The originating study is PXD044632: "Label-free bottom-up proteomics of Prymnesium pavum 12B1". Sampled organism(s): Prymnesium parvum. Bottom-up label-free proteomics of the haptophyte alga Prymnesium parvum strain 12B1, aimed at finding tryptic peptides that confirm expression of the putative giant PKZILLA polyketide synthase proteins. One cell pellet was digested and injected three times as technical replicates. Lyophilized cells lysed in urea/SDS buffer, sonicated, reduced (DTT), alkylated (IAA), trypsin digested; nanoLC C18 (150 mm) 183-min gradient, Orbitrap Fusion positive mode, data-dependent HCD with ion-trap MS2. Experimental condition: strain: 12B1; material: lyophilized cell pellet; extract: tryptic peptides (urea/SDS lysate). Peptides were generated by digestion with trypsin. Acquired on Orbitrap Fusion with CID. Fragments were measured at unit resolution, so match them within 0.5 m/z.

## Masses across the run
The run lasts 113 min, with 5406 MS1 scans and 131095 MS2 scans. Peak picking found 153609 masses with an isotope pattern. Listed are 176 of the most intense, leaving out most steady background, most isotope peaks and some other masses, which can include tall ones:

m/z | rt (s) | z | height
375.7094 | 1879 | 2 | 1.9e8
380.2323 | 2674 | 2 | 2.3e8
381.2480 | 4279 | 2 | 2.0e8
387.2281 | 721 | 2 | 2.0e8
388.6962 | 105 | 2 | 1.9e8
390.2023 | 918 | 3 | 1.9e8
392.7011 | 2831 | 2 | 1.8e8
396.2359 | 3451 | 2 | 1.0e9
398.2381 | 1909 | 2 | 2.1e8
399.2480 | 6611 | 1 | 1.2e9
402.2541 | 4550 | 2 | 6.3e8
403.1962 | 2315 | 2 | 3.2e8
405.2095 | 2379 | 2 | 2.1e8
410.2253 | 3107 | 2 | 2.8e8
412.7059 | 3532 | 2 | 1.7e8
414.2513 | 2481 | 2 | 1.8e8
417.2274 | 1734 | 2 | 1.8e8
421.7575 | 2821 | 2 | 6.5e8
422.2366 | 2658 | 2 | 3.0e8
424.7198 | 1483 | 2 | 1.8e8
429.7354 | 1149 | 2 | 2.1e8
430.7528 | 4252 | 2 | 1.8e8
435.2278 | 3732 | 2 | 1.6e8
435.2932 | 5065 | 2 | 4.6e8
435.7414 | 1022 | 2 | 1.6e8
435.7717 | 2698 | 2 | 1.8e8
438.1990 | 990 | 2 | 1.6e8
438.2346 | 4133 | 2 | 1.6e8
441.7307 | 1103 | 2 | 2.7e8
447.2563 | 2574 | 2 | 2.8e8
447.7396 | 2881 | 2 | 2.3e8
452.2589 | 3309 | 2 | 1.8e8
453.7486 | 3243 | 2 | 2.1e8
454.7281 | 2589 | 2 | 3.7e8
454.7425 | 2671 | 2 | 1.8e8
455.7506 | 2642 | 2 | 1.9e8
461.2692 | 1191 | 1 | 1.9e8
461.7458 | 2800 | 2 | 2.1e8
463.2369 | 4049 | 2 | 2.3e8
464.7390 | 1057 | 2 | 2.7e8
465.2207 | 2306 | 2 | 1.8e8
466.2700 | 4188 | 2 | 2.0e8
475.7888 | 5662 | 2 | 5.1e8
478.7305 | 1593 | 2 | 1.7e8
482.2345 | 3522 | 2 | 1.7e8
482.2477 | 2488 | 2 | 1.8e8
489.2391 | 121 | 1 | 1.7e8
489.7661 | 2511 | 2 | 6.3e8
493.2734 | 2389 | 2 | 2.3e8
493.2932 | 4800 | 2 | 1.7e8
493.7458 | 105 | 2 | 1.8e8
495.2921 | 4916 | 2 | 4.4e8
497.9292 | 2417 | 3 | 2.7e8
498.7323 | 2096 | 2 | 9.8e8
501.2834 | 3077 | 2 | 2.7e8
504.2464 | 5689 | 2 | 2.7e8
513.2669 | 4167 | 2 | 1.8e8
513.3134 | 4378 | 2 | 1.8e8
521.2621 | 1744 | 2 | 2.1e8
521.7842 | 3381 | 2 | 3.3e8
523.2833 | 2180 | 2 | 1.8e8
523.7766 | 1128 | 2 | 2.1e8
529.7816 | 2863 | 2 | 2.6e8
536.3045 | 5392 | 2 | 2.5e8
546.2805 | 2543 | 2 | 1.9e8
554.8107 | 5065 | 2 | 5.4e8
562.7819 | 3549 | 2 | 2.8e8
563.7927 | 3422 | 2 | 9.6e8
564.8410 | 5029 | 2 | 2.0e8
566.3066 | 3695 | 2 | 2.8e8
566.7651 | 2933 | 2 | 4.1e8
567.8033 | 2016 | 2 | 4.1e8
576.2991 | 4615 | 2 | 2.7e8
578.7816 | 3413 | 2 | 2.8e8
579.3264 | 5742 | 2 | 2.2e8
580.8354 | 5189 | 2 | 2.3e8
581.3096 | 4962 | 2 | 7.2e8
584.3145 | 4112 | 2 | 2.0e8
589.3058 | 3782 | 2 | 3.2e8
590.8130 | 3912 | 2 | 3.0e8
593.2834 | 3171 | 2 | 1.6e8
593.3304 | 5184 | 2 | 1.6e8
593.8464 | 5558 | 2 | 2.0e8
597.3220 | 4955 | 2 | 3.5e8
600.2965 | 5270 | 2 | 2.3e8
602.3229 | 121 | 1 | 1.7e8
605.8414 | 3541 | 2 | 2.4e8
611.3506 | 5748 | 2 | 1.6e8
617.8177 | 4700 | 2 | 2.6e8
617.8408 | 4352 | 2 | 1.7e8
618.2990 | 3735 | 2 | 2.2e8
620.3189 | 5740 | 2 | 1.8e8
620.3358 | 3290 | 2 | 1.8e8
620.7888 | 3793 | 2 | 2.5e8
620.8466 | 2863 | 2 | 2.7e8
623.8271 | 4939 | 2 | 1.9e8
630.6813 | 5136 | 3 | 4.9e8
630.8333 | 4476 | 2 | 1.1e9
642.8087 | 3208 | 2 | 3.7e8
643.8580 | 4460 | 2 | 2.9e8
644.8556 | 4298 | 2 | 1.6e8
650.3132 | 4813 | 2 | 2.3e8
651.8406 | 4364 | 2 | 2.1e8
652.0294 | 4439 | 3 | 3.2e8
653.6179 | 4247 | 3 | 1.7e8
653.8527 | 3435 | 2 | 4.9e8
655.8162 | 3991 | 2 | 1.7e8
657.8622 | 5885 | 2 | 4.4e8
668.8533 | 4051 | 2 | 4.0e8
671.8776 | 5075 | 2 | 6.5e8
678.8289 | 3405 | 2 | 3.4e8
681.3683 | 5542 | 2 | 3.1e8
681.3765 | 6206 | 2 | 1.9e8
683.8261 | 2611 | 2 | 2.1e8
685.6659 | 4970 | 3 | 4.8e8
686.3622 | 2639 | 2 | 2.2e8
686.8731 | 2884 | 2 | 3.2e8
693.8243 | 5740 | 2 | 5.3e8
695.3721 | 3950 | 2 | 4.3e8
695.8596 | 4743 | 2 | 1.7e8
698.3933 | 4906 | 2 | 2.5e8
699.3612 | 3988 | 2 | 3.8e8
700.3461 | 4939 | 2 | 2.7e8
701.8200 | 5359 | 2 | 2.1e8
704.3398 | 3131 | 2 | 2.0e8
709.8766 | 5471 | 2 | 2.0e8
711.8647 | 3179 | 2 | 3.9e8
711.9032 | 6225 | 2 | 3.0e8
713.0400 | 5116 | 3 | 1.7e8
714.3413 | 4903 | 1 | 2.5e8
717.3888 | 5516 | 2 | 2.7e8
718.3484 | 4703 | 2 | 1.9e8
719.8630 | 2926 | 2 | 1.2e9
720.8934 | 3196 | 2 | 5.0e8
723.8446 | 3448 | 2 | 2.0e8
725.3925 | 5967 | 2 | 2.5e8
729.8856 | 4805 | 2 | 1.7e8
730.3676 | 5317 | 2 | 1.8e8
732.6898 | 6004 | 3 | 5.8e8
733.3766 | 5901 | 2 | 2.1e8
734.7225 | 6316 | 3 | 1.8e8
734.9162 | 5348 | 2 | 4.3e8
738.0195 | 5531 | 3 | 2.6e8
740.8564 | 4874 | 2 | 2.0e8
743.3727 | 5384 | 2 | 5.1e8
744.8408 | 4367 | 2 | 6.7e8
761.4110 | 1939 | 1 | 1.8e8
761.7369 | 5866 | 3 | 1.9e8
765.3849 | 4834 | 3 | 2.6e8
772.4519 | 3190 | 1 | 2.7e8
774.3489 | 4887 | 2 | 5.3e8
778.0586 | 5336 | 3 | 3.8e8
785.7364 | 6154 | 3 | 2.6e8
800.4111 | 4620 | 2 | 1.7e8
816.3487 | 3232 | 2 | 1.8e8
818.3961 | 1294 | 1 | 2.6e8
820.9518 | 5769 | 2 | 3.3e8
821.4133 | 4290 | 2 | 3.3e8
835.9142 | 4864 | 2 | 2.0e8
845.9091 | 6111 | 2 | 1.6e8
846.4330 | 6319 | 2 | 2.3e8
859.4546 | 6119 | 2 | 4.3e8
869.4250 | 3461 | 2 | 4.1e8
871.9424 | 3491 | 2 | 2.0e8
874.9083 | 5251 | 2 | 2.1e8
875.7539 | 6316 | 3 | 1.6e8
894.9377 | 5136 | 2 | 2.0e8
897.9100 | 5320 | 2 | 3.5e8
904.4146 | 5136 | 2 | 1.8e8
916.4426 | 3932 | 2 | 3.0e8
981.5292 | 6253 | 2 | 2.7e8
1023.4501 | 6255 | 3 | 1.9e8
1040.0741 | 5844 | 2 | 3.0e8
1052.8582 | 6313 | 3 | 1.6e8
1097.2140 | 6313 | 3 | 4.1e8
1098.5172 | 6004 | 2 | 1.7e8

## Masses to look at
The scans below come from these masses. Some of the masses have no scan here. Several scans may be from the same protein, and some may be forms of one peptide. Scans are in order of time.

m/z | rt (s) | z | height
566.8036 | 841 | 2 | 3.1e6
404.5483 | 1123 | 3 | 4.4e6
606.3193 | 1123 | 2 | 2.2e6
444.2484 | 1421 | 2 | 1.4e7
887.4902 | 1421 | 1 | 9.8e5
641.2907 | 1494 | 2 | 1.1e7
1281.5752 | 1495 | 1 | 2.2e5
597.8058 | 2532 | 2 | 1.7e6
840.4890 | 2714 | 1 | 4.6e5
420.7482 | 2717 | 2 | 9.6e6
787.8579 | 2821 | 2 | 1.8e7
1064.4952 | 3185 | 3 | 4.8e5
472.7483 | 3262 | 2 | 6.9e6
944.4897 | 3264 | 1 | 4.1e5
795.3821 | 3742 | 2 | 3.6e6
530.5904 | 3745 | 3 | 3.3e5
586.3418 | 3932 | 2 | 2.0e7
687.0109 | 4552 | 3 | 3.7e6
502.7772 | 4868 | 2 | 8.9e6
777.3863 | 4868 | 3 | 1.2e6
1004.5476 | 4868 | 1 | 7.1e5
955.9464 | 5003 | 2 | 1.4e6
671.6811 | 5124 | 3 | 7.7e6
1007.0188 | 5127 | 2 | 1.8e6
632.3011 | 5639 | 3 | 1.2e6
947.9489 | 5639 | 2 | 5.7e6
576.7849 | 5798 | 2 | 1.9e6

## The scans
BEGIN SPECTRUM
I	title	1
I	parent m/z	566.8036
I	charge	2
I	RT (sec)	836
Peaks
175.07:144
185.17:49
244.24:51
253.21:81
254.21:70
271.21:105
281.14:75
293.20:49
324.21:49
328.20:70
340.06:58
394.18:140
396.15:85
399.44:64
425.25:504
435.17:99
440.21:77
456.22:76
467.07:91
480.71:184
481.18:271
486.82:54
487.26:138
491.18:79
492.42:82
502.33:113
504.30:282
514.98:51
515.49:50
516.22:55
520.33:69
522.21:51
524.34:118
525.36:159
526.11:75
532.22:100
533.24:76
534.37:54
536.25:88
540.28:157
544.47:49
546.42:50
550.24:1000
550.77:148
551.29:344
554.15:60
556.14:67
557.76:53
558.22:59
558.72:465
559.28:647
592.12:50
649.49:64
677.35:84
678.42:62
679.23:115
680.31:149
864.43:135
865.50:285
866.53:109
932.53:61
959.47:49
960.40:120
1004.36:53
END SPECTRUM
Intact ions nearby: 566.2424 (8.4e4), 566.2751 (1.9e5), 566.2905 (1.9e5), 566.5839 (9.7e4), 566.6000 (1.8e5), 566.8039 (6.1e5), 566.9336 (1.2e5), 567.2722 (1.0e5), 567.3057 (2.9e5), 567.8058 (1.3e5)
Likeliest peptide: no confident match

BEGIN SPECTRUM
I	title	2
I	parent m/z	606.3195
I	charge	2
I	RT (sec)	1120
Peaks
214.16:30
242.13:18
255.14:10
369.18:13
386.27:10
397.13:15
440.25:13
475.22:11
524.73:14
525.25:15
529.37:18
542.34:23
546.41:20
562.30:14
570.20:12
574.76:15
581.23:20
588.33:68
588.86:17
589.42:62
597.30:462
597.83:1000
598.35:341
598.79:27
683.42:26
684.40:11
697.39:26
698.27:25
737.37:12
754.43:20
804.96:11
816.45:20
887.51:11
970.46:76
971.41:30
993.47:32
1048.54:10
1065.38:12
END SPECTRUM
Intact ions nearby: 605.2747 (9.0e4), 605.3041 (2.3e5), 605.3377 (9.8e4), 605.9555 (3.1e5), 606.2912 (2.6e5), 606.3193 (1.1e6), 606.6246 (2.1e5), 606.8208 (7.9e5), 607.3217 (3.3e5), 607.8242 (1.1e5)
Likeliest peptide: QISEAHAGSAIK
Confidence in the match: 99%
Fragment annotation:
214.16 → a2+
542.34 → y11++
597.30 → precursor-H2O++
683.42 → y7+
684.40 → y7+ isotope
754.43 → y8+
970.46 → y10+
971.41 → y10+ isotope

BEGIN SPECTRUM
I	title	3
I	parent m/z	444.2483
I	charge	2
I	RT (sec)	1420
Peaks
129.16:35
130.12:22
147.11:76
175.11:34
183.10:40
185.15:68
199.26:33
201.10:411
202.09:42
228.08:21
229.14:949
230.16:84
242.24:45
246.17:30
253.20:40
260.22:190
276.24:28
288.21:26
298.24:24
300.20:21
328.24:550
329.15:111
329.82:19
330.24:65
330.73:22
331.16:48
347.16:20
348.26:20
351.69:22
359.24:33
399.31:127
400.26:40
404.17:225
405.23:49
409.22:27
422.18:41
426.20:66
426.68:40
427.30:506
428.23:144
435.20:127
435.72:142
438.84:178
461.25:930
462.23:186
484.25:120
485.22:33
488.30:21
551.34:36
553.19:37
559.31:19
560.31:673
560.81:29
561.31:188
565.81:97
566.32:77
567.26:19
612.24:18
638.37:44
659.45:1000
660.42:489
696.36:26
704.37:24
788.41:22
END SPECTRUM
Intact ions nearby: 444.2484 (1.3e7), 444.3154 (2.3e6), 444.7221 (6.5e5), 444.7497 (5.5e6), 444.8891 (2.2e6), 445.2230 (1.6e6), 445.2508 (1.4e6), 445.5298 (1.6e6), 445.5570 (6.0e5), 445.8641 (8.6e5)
Likeliest peptide: VEVVGGATR
Confidence in the match: 99%
Fragment annotation:
175.11 → y1+
201.10 → a2+
229.14 → b2+
276.24 → y2+
300.20 → a3+
328.24 → b3+
347.16 → y3+
399.31 → a4+
404.17 → y4+
405.23 → y4+ isotope
409.22 → b4-H2O+
427.30 → b4+
428.23 → b4+ isotope
435.20 → precursor-H2O++
461.25 → y5+
462.23 → y5+ isotope
484.25 → b5+
485.22 → b5+ isotope
560.31 → y6+
659.45 → y7+
660.42 → y7+ isotope
788.41 → y8+

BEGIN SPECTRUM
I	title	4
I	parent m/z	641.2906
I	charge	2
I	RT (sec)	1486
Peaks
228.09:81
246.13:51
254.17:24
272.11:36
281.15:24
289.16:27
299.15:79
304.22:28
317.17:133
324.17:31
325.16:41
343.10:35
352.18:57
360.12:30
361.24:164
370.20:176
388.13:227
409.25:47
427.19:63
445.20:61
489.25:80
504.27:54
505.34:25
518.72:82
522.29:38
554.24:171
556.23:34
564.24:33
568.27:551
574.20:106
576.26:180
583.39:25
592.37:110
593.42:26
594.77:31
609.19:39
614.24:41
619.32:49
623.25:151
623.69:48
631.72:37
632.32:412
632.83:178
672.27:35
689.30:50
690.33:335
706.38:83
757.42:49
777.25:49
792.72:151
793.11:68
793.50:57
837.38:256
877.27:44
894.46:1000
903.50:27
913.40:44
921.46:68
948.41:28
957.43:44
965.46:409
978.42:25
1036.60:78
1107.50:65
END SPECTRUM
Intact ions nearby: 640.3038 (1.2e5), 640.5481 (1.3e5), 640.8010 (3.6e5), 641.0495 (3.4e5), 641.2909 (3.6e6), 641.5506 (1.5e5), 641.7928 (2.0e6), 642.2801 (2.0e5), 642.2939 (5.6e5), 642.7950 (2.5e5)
Likeliest peptide: SSAAAGFNSQGER
Confidence in the match: 99%
Fragment annotation:
228.09 → b3-H2O+
246.13 → b3+
289.16 → a4+
299.15 → b4-H2O+
304.22 → y2+
317.17 → b4+
343.10 → y3-H2O+
360.12 → a5+
361.24 → y3+
370.20 → b5-H2O+
388.13 → b5+
427.19 → b6-H2O+
445.20 → b6+
489.25 → y4+
518.72 → y10++
554.24 → y11++
574.20 → b7-H2O+
576.26 → y5+
592.37 → b7+
593.42 → b7+ isotope
632.32 → precursor-H2O++
672.27 → y6-H2O+
689.30 → b8-NH3+
690.33 → y6+
706.38 → b8+
837.38 → y7+
894.46 → y8+
903.50 → b10-H2O+
921.46 → b10+
948.41 → y9-NH3+
965.46 → y9+
978.42 → b11+
1036.60 → y10+

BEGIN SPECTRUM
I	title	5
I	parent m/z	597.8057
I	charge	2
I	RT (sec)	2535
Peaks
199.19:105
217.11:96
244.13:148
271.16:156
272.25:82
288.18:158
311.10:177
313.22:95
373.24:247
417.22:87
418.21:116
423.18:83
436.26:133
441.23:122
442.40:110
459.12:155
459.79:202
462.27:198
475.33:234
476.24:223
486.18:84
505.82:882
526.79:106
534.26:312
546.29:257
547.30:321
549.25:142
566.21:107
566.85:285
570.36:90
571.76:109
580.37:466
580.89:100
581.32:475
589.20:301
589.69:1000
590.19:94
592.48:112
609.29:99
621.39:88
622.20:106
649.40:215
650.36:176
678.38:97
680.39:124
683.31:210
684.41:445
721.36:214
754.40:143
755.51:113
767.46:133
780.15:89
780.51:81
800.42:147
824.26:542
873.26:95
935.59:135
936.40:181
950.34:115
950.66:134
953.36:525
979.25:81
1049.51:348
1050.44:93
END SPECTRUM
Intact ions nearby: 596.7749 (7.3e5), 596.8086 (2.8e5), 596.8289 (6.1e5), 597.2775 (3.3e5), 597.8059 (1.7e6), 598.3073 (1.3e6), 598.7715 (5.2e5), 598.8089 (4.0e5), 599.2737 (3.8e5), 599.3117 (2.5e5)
Likeliest peptide: [Gln->pyro-Glu]-QISEAHAGSAIK
Confidence in the match: 99%
Fragment annotation:
313.22 → y3-H2O+
418.21 → y4+
423.18 → b4-H2O+
441.23 → b4+
475.33 → y5+
546.29 → y6+
589.20 → precursor-H2O++
589.69 → precursor-NH3++
649.40 → b6+
683.31 → y7+
754.40 → y8+
935.59 → b10+

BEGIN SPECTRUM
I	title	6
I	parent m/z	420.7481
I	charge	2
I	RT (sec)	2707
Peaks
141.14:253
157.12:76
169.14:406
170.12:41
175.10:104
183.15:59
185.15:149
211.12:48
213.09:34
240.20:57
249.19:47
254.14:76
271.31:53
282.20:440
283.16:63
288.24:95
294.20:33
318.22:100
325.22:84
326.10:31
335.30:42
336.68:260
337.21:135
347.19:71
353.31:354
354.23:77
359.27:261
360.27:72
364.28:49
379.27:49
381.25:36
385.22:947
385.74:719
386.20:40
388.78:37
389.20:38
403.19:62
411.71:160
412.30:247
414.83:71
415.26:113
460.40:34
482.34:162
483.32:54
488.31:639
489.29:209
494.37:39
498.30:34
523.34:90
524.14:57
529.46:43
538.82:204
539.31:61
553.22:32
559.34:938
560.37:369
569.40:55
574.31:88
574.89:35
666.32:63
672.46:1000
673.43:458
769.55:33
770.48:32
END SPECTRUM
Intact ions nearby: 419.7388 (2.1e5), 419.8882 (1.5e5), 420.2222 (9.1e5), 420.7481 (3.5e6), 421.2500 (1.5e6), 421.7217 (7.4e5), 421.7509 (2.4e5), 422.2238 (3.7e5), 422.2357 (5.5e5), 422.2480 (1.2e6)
Likeliest peptide: APLAEALR
Confidence in the match: 99%
Fragment annotation:
141.14 → a2+
157.12 → y1-H2O+
169.14 → b2+
175.10 → y1+
254.14 → a3+
282.20 → b3+
288.24 → y2+
325.22 → a4+
335.30 → b4-H2O+
336.68 → y6++
353.31 → b4+
354.23 → b4+ isotope
359.27 → y3+
360.27 → y3+ isotope
385.22 → y7++
411.71 → precursor-H2O++
482.34 → b5+
483.32 → b5+ isotope
488.31 → y4+
489.29 → y4+ isotope
559.34 → y5+
560.37 → y5+ isotope
666.32 → b7+
672.46 → y6+
673.43 → y6+ isotope
769.55 → y7+

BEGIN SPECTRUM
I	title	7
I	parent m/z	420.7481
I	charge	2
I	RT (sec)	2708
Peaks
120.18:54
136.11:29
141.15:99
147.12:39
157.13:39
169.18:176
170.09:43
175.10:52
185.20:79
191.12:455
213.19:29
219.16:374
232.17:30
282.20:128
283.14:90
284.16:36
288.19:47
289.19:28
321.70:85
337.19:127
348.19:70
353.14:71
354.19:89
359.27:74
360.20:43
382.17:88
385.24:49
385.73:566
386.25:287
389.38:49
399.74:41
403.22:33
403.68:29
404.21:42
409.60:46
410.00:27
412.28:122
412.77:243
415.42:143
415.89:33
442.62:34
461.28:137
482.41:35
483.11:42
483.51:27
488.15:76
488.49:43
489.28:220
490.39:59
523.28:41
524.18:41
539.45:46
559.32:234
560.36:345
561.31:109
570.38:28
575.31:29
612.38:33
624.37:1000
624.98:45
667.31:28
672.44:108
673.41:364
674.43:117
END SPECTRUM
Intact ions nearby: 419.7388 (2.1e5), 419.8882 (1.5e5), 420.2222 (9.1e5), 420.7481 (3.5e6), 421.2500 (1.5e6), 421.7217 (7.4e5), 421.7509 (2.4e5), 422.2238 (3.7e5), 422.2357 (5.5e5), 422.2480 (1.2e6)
The same precursor as scan 6 and at about the same time. Recurring here: that scan's b3+, b4+, b5+, y1+, y2+, y3+, y5+ and y6+.
Likeliest peptide: APLAEALR
Confidence in the match: 90%
Fragment annotation:
141.15 → a2+
157.13 → y1-H2O+
169.18 → b2+
175.10 → y1+
282.20 → b3+
288.19 → y2+
353.14 → b4+
359.27 → y3+
385.73 → y7++
482.41 → b5+
559.32 → y5+
672.44 → y6+

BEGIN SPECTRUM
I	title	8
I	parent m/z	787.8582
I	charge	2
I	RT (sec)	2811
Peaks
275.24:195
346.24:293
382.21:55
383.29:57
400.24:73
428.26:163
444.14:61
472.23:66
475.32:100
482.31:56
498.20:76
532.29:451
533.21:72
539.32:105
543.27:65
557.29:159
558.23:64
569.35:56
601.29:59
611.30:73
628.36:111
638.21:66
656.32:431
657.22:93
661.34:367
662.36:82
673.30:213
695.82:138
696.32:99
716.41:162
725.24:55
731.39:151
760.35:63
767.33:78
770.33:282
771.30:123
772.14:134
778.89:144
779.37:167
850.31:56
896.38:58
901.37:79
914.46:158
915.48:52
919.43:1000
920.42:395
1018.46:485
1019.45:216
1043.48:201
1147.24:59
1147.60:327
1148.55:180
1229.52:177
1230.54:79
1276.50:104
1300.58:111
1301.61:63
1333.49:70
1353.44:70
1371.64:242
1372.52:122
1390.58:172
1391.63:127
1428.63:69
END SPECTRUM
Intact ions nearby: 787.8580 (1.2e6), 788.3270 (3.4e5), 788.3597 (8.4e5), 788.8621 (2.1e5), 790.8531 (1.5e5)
Likeliest peptide: LAGGEEVEEEGEAAGK
Confidence in the match: 99%
Fragment annotation:
275.24 → y3+
346.24 → y4+
400.24 → a5+
428.26 → b5+
475.32 → y5+
532.29 → y6+
533.21 → y6+ isotope
539.32 → b6-H2O+
557.29 → b6+
558.23 → b6+ isotope
628.36 → a7+
638.21 → b7-H2O+
656.32 → b7+
657.22 → b7+ isotope
661.34 → y7+
662.36 → y7+ isotope
695.82 → y14++
731.39 → y15++
767.33 → b8-H2O+
778.89 → precursor-H2O++
896.38 → b9-H2O+
901.37 → y9-H2O+
914.46 → b9+
915.48 → b9+ isotope
919.43 → y9+
920.42 → y9+ isotope
1018.46 → y10+
1019.45 → y10+ isotope
1043.48 → b10+
1147.60 → y11+
1148.55 → y11+ isotope
1229.52 → b12+
1230.54 → b12+ isotope
1276.50 → y12+
1300.58 → b13+
1301.61 → b13+ isotope
1333.49 → y13+
1371.64 → b14+
1372.52 → b14+ isotope
1390.58 → y14+
1391.63 → y14+ isotope
1428.63 → b15+

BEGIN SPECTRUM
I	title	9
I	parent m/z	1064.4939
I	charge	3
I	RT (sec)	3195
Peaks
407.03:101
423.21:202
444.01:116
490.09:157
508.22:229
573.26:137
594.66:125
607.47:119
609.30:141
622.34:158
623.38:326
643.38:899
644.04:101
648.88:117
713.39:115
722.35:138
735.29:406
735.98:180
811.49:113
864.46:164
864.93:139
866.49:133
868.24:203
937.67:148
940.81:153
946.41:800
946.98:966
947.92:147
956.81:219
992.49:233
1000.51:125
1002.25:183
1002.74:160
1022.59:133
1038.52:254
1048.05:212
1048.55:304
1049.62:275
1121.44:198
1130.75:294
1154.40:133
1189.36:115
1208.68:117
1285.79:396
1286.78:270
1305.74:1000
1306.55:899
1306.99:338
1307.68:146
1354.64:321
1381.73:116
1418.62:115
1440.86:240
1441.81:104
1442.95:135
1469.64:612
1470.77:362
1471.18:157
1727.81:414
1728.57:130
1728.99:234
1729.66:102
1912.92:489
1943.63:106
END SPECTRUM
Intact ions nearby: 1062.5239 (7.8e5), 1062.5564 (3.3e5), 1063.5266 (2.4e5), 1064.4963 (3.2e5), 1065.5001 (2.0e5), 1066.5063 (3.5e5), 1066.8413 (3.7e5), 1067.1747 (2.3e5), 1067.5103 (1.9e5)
Likeliest peptide: no peptide assigned

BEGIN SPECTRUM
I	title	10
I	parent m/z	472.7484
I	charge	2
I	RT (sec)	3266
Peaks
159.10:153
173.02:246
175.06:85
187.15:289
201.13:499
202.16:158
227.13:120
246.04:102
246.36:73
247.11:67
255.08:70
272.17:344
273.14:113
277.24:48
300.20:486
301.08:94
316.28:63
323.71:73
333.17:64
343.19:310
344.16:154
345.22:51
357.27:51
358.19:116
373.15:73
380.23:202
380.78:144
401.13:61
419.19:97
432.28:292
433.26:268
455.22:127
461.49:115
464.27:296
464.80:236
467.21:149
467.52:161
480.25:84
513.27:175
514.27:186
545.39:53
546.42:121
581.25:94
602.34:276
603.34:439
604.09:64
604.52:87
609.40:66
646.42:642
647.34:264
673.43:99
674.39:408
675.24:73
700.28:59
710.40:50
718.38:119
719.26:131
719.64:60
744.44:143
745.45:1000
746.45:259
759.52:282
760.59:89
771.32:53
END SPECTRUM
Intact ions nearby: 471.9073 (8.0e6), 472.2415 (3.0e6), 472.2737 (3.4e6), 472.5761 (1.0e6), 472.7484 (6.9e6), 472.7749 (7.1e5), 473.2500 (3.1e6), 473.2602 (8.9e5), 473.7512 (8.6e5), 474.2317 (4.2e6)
Likeliest peptide: AEAAGLWAR
Confidence in the match: 99%
Fragment annotation:
159.10 → W immonium
173.02 → a2+
175.06 → y1+
201.13 → b2+
246.04 → y2+
255.08 → b3-NH3+
272.17 → b3+
343.19 → b4+
432.28 → y3+
513.27 → b6+
545.39 → y4+
602.34 → y5+
673.43 → y6+
744.44 → y7+

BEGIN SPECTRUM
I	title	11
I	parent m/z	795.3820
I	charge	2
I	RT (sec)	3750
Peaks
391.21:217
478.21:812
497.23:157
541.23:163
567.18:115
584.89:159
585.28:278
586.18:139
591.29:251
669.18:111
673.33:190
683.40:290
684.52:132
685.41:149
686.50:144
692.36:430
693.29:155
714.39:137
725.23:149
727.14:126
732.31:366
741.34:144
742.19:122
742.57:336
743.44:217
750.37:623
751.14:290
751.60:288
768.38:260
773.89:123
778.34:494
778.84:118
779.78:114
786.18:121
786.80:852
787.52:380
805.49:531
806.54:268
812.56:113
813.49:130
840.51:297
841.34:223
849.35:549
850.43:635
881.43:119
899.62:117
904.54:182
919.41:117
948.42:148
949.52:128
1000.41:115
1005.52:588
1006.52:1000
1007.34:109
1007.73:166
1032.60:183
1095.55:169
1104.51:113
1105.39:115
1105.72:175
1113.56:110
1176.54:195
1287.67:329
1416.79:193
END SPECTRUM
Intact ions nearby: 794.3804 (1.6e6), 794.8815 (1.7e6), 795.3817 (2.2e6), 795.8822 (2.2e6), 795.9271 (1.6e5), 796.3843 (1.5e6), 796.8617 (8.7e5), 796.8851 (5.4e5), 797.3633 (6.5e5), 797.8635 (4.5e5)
Likeliest peptide: LGDEAVGVVSTEEER
Confidence in the match: 90%
Fragment annotation:
585.28 → b6+
586.18 → b6+ isotope
732.31 → y6-H2O+
741.34 → b8+
750.37 → y6+
786.80 → precursor-H2O++
840.51 → b9+
849.35 → y7+
948.42 → y8+
1005.52 → y9+
1104.51 → y10+
1287.67 → y12-NH3+

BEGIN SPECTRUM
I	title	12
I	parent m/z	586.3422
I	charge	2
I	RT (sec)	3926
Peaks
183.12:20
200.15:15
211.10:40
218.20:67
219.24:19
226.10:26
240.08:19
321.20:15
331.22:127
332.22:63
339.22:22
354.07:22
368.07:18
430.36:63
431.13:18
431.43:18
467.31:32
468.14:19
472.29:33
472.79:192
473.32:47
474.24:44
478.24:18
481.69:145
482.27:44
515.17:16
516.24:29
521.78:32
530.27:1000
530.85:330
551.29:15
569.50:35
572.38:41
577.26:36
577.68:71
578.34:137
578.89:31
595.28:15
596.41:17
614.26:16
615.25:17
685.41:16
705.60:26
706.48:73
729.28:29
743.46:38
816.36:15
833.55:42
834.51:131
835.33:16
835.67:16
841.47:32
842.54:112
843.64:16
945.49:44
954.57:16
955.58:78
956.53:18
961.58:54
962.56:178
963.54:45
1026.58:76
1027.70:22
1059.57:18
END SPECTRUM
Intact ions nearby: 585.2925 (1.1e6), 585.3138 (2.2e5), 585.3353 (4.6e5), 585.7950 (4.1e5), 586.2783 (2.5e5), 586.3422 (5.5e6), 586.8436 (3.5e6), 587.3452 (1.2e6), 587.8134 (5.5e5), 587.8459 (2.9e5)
Likeliest peptide: LPQQQFVLAK
Confidence in the match: 99%
Fragment annotation:
211.10 → b2+
218.20 → y2+
331.22 → y3+
339.22 → b3+
430.36 → y4+
467.31 → b4+
481.69 → y8++
530.27 → y9++
578.34 → b5-NH3+
705.60 → y6+
833.55 → y7+
841.47 → b7+
954.57 → b8+
961.58 → y8+

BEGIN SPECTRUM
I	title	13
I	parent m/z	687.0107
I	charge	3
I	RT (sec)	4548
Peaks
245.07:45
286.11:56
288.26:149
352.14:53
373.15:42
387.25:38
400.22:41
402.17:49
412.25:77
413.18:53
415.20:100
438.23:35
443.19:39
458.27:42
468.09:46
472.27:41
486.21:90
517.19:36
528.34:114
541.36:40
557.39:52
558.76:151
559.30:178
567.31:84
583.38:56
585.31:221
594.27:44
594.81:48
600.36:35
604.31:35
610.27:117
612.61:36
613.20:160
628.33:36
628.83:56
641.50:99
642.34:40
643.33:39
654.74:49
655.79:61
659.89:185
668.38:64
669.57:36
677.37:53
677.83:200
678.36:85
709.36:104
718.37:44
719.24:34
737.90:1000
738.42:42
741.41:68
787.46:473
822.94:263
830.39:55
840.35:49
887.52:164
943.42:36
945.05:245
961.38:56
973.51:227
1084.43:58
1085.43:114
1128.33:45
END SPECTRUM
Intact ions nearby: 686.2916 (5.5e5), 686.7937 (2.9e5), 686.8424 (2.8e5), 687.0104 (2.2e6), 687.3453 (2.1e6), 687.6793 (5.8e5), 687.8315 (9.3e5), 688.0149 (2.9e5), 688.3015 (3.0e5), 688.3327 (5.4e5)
Likeliest peptide: LGDEAVGVVSTEEEREALR
Confidence in the match: 99%
Fragment annotation:
286.11 → b3+
288.26 → y2+
415.20 → b4+
458.27 → a5+
486.21 → b5+
585.31 → b6+
610.27 → y10++
659.89 → y11++
709.36 → y12++
737.90 → y13++
741.41 → b8+
787.46 → y14++
822.94 → y15++
887.52 → y16++
945.05 → y17++
973.51 → y18++

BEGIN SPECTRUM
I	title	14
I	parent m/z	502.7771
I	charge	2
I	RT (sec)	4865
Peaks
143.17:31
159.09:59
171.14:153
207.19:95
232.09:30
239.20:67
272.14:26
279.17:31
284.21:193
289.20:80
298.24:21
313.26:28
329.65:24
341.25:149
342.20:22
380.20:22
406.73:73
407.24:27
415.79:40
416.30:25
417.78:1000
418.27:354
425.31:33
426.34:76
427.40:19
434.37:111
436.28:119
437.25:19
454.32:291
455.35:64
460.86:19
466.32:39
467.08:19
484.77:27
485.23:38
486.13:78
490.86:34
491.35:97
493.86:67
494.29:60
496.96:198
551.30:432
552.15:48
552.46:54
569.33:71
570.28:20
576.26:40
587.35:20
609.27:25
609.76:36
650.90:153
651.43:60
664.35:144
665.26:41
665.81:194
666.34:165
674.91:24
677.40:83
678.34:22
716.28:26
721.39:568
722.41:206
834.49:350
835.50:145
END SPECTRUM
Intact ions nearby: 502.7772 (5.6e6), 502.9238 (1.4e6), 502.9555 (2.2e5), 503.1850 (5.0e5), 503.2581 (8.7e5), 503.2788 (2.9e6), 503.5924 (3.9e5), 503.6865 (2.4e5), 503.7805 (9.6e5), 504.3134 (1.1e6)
Likeliest peptide: AVIGIDFGGR
Confidence in the match: 99%
Fragment annotation:
143.17 → a2+
171.14 → b2+
232.09 → y2+
272.14 → y3-NH3+
284.21 → b3+
289.20 → y3+
313.26 → a4+
341.25 → b4+
417.78 → y8++
426.34 → a5+
436.28 → y4+
437.25 → y4+ isotope
454.32 → b5+
455.35 → b5+ isotope
493.86 → precursor-H2O++
551.30 → y5+
552.15 → y5+ isotope
569.33 → b6+
570.28 → b6+ isotope
664.35 → y6+
665.26 → y6+ isotope
721.39 → y7+
722.41 → y7+ isotope
834.49 → y8+
835.50 → y8+ isotope

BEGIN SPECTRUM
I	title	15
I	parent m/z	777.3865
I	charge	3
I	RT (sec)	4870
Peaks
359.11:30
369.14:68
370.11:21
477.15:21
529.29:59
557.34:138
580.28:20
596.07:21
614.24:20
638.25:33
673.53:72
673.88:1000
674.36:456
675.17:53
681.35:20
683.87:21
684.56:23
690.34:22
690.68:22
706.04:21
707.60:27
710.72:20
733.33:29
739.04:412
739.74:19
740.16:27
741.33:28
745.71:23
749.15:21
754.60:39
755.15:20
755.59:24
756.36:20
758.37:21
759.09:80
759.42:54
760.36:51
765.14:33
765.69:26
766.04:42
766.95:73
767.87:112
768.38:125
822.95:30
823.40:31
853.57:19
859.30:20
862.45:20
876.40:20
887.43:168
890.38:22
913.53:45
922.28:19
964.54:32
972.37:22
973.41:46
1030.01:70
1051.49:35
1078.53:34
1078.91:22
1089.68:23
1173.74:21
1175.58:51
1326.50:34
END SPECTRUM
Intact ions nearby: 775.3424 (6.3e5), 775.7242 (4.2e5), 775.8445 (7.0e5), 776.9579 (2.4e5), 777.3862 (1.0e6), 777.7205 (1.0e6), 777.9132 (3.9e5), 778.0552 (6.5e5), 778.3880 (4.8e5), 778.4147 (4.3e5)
Against scan 13, this peptide measures about 271.13 Da heavier. The peaks in common include scan 13's y15++ and y16++. Shifted by that mass: that scan's b3+ to 557.34 (b5+ here).
Likeliest peptide: DRLGDEAVGVVSTEEEREALR
Confidence in the match: 90%
Fragment annotation:
359.11 → y3+
557.34 → b5+
739.04 → y20+++
822.95 → y15++
887.43 → y16++
913.53 → b9+
1030.01 → y19++
1078.53 → b20++

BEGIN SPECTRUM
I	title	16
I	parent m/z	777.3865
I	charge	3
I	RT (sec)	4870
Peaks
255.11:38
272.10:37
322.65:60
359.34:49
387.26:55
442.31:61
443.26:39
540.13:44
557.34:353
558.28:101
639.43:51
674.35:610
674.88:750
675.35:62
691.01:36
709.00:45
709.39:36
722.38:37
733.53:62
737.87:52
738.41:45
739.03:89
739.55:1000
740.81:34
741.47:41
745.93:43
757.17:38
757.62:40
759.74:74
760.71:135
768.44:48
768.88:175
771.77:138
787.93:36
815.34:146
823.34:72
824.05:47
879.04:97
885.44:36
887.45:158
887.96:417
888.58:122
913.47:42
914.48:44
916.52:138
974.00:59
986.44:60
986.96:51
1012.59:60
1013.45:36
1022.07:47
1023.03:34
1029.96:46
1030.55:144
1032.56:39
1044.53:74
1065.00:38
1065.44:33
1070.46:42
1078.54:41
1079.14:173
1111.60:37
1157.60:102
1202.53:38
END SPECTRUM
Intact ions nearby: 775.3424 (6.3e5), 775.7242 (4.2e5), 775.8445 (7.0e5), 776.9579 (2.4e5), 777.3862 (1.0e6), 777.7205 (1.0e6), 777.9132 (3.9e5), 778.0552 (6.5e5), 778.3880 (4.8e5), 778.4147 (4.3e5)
Same precursor as scan 15 and at about the same time. The peaks in common include scan 15's b5+, b9+, b20++, y3+, y16++ and y20+++.
Likeliest peptide: DRLGDEAVGVVSTEEEREALR
Confidence in the match: 99%
Fragment annotation:
255.11 → b2-NH3+
272.10 → b2+
359.34 → y3+
442.31 → b4+
557.34 → b5+
558.28 → b5+ isotope
709.39 → y12++
737.87 → y13++
739.03 → y20+++
771.77 → precursor-H2O+++
887.45 → y16++
913.47 → b9+
986.44 → b18++
1012.59 → b10+
1078.54 → b20++
1111.60 → b11+

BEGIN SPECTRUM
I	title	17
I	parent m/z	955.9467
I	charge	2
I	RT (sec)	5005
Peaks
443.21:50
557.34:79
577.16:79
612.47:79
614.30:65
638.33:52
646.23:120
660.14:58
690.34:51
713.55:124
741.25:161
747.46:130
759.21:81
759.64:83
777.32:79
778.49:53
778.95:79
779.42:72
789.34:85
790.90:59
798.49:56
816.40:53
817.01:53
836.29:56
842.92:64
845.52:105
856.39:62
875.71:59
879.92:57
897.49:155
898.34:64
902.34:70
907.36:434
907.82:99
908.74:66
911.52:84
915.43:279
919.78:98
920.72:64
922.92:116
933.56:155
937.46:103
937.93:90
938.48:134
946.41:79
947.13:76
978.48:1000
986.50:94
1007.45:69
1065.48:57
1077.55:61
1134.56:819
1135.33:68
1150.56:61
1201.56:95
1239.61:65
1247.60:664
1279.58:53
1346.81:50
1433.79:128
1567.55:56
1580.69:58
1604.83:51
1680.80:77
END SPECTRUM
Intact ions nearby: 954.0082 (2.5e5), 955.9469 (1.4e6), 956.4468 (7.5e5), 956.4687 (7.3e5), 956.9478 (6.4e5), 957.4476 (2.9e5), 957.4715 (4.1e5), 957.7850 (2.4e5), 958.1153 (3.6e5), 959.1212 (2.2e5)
Likeliest peptide: TTGAM[Oxidation]SVLGVAC[Carbamidomethyl]DETLGGR
Confidence in the match: 99%
Fragment annotation:
614.30 → y6-H2O+
646.23 → b7-H2O+
747.46 → y7+
777.32 → b8+
790.90 → y15++
816.40 → b9-H2O+
907.36 → y8+
915.43 → b10-H2O+
933.56 → b10+
947.13 → precursor-H2O++
978.48 → y9+
986.50 → b11-H2O+
1077.55 → y10+
1134.56 → y11+
1247.60 → y12+
1279.58 → b13+
1346.81 → y13+
1433.79 → y14+
1580.69 → y15+
1604.83 → b16-H2O+

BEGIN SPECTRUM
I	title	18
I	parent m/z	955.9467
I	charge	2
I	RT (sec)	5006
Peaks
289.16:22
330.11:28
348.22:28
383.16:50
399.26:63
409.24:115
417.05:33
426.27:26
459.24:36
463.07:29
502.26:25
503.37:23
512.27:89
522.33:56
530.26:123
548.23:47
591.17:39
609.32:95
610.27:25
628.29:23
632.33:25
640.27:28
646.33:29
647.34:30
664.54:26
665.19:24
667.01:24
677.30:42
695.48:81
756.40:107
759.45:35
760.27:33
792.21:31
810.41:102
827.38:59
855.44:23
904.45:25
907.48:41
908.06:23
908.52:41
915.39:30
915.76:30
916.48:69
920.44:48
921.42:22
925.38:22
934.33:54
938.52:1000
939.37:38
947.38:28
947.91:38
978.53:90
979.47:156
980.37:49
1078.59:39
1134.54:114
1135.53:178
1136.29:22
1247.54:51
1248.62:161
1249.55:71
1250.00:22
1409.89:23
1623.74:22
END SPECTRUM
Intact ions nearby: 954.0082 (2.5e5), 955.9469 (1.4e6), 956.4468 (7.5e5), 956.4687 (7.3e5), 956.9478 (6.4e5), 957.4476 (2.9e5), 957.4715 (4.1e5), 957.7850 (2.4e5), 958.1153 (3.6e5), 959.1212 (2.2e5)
Same precursor as scan 17 and at about the same time. Recurring here: that scan's y8+, y9+, y11+ and y12+.
Likeliest peptide: TTGAM[Oxidation]SVLGVAC[Carbamidomethyl]DETLGGR
Confidence in the match: 90%
Fragment annotation:
289.16 → y3+
530.26 → y10-H2O++
632.33 → y6+
646.33 → b7-H2O+
759.45 → b8-H2O+
907.48 → y8+
915.39 → b10-H2O+
978.53 → y9+
1134.54 → y11+
1247.54 → y12+

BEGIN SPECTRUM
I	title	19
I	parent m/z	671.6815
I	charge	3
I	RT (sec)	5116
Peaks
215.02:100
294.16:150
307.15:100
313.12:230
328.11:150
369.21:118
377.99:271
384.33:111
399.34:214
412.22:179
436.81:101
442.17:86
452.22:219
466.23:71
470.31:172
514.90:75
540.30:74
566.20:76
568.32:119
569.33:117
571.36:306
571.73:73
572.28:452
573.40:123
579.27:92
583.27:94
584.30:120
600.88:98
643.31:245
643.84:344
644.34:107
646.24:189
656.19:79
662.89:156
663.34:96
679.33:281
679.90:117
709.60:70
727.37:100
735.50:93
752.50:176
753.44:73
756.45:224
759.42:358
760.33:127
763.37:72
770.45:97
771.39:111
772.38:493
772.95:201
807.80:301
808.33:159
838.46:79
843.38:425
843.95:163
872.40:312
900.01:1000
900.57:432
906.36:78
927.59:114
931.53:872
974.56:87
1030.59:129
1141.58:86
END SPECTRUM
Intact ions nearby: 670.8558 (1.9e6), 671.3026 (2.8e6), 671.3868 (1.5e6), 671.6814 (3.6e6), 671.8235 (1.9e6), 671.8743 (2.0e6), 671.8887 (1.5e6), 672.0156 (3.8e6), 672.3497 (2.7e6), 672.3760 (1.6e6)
Likeliest peptide: TILAAWAEERPEVTAAER
Confidence in the match: 99%
Fragment annotation:
215.02 → b2+
328.11 → b3+
399.34 → b4+
436.81 → y8++
452.22 → b5-H2O+
470.31 → b5+
514.90 → y9++
571.36 → b10++
579.27 → y10++
643.84 → y11++
646.24 → y6+
656.19 → b6+
679.33 → y12++
727.37 → b7+
763.37 → y13-H2O++
772.38 → y13++
807.80 → y14++
838.46 → b8-H2O+
843.38 → y15++
872.40 → y8+
900.01 → y16++
1141.58 → b10+

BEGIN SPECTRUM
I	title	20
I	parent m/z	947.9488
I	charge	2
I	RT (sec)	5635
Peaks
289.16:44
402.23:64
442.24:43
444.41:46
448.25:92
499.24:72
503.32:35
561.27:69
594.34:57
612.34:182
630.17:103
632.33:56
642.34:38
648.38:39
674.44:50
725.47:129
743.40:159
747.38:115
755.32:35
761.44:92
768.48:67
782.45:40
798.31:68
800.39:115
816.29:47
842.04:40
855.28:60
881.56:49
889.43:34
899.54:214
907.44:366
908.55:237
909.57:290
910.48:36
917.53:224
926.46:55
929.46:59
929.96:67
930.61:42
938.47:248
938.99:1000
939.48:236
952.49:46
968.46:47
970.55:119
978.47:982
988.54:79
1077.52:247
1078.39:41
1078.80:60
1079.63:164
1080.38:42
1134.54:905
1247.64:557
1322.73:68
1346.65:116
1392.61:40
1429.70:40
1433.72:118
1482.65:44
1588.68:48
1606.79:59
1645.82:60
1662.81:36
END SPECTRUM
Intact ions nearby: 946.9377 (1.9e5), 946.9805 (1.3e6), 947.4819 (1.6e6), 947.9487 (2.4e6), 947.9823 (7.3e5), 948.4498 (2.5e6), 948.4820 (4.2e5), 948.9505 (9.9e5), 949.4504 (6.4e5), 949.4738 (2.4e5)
Against scan 17, the neutral mass is about 16.00 Da lighter. The peaks in common include scan 17's y7+, y8+, y9+, y10+, y11+, y12+, y13+ and y14+. Moved by the same mass: scan 17's b8+ to 761.44, b10+ to 917.53.
Likeliest peptide: TTGAMSVLGVAC[Carbamidomethyl]DETLGGR
Confidence in the match: 99%
Fragment annotation:
289.16 → y3+
402.23 → y4+
503.32 → y5+
630.17 → b7-H2O+
632.33 → y6+
648.38 → b7+
743.40 → b8-H2O+
747.38 → y7+
761.44 → b8+
800.39 → b9-H2O+
899.54 → b10-H2O+
907.44 → y8+
908.55 → y8+ isotope
917.53 → b10+
938.99 → precursor-H2O++
970.55 → b11-H2O+
978.47 → y9+
988.54 → b11+
1077.52 → y10+
1078.39 → y10+ isotope
1134.54 → y11+
1247.64 → y12+
1346.65 → y13+
1392.61 → b14+
1433.72 → y14+
1588.68 → b16-H2O+
1606.79 → b16+
1645.82 → b17-H2O+

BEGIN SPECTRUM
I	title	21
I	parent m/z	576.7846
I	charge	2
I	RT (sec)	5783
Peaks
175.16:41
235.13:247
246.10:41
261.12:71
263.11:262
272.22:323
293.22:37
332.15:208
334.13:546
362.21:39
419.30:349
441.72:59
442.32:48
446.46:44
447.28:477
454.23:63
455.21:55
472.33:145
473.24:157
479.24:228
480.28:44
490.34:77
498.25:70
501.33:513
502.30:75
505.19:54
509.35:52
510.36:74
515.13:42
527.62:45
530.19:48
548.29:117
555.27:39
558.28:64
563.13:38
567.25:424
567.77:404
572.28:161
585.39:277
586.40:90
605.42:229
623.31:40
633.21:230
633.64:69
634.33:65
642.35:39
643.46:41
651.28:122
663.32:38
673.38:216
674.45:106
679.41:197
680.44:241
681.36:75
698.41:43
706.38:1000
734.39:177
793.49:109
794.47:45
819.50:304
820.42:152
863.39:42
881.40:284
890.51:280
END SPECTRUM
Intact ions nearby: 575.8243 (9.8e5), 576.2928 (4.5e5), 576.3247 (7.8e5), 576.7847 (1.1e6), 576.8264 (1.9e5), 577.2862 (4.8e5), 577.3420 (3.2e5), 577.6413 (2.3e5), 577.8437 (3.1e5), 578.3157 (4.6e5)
Likeliest peptide: DFAITDAFPR
Confidence in the match: 99%
Fragment annotation:
175.16 → y1+
235.13 → a2+
263.11 → b2+
272.22 → y2+
334.13 → b3+
419.30 → y3+
447.28 → b4+
472.33 → y4-H2O+
473.24 → y4-NH3+
490.34 → y4+
548.29 → b5+
567.77 → precursor-H2O++
605.42 → y5+
663.32 → b6+
706.38 → y6+
734.39 → b7+
819.50 → y7+
820.42 → y7+ isotope
863.39 → b8-H2O+
881.40 → b8+
890.51 → y8+

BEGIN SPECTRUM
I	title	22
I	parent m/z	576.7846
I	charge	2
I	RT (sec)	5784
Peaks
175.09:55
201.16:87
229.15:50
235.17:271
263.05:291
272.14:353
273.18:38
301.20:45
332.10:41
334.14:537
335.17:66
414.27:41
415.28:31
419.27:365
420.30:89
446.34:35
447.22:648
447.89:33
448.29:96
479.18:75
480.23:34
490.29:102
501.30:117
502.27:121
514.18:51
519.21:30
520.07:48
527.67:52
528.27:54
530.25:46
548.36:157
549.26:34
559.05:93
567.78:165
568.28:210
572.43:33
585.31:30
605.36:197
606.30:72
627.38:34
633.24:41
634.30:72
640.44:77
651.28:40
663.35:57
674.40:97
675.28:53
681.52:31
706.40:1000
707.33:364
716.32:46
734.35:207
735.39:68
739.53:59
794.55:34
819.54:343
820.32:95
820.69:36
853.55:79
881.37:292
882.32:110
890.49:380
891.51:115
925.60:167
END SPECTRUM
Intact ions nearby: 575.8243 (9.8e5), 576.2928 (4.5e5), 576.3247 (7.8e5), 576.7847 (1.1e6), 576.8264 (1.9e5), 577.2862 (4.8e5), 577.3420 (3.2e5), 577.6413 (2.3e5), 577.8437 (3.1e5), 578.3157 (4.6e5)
Same precursor as scan 21 and at about the same time. The peaks in common include scan 21's y1+, y2+, y3+, y4+, y5+, y6+, y7+ and y8+.
Likeliest peptide: DFAITDAFPR
Confidence in the match: 99%
Fragment annotation:
175.09 → y1+
235.17 → a2+
263.05 → b2+
272.14 → y2+
334.14 → b3+
419.27 → y3+
420.30 → y3+ isotope
447.22 → b4+
490.29 → y4+
530.25 → b5-H2O+
548.36 → b5+
549.26 → b5+ isotope
567.78 → precursor-H2O++
605.36 → y5+
606.30 → y5+ isotope
663.35 → b6+
706.40 → y6+
707.33 → y6+ isotope
716.32 → b7-H2O+
734.35 → b7+
735.39 → b7+ isotope
819.54 → y7+
881.37 → b8+
882.32 → b8+ isotope
890.49 → y8+
891.51 → y8+ isotope

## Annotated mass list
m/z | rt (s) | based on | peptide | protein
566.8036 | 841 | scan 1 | unassigned | -
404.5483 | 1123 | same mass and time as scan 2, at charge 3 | QISEAHAGSAIK | Uncharacterized protein (A0AB34I833)
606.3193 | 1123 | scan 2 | QISEAHAGSAIK | Uncharacterized protein (A0AB34I833)
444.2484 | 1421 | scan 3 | VEVVGGATR | Uncharacterized protein (A0AB34I833)
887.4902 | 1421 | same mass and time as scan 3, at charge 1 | VEVVGGATR | Uncharacterized protein (A0AB34I833)
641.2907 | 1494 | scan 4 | SSAAAGFNSQGER | Uncharacterized protein (A0AB34I833)
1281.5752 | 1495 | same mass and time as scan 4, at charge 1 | SSAAAGFNSQGER | Uncharacterized protein (A0AB34I833)
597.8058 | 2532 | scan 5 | [Gln->pyro-Glu]-QISEAHAGSAIK | Uncharacterized protein (A0AB34I833)
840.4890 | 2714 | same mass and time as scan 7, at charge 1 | APLAEALR | Uncharacterized protein (A0AB34I833)
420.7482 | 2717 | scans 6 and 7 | APLAEALR | Uncharacterized protein (A0AB34I833)
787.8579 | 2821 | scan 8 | LAGGEEVEEEGEAAGK | Uncharacterized protein (A0AB34I833)
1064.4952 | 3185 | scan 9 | unassigned | -
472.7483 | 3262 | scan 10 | AEAAGLWAR | Uncharacterized protein (A0AB34I833)
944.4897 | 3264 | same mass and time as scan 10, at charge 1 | AEAAGLWAR | Uncharacterized protein (A0AB34I833)
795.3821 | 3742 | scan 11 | LGDEAVGVVSTEEER | Uncharacterized protein (A0AB34I833)
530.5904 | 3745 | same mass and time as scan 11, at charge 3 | LGDEAVGVVSTEEER | Uncharacterized protein (A0AB34I833)
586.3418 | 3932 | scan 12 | LPQQQFVLAK | Uncharacterized protein (A0AB34I833)
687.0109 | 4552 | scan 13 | LGDEAVGVVSTEEEREALR | Uncharacterized protein (A0AB34I833)
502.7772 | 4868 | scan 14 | AVIGIDFGGR | Uncharacterized protein (A0AB34I833)
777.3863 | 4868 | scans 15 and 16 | DRLGDEAVGVVSTEEEREALR | Uncharacterized protein (A0AB34I833)
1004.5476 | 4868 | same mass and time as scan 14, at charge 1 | AVIGIDFGGR | Uncharacterized protein (A0AB34I833)
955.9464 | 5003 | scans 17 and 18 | TTGAM[Oxidation]SVLGVAC[Carbamidomethyl]DETLGGR | Uncharacterized protein (A0AB34I833)
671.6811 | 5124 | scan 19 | TILAAWAEERPEVTAAER | Uncharacterized protein (A0AB34I833)
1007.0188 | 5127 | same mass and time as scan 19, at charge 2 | TILAAWAEERPEVTAAER | Uncharacterized protein (A0AB34I833)
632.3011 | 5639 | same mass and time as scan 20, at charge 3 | TTGAMSVLGVAC[Carbamidomethyl]DETLGGR | Uncharacterized protein (A0AB34I833)
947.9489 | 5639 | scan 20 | TTGAMSVLGVAC[Carbamidomethyl]DETLGGR | Uncharacterized protein (A0AB34I833)
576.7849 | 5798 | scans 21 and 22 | DFAITDAFPR | Uncharacterized protein (A0AB34I833)

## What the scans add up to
- Scans 2, 3, 4, 5, 6, 7, 8, 10, 11, 12, 13, 14, 15, 16, 17, 18, 19, 20, 21 and 22: 14 peptides of Uncharacterized protein (AB1Y20_016997, A0AB34I833). These scans cover residues 35-44, 69-81, 94-103, 161-172, 257-275, 351-359, 362-369, 381-389, 435-444, 450-465, 666-686 and 748-765 of its 872 residues.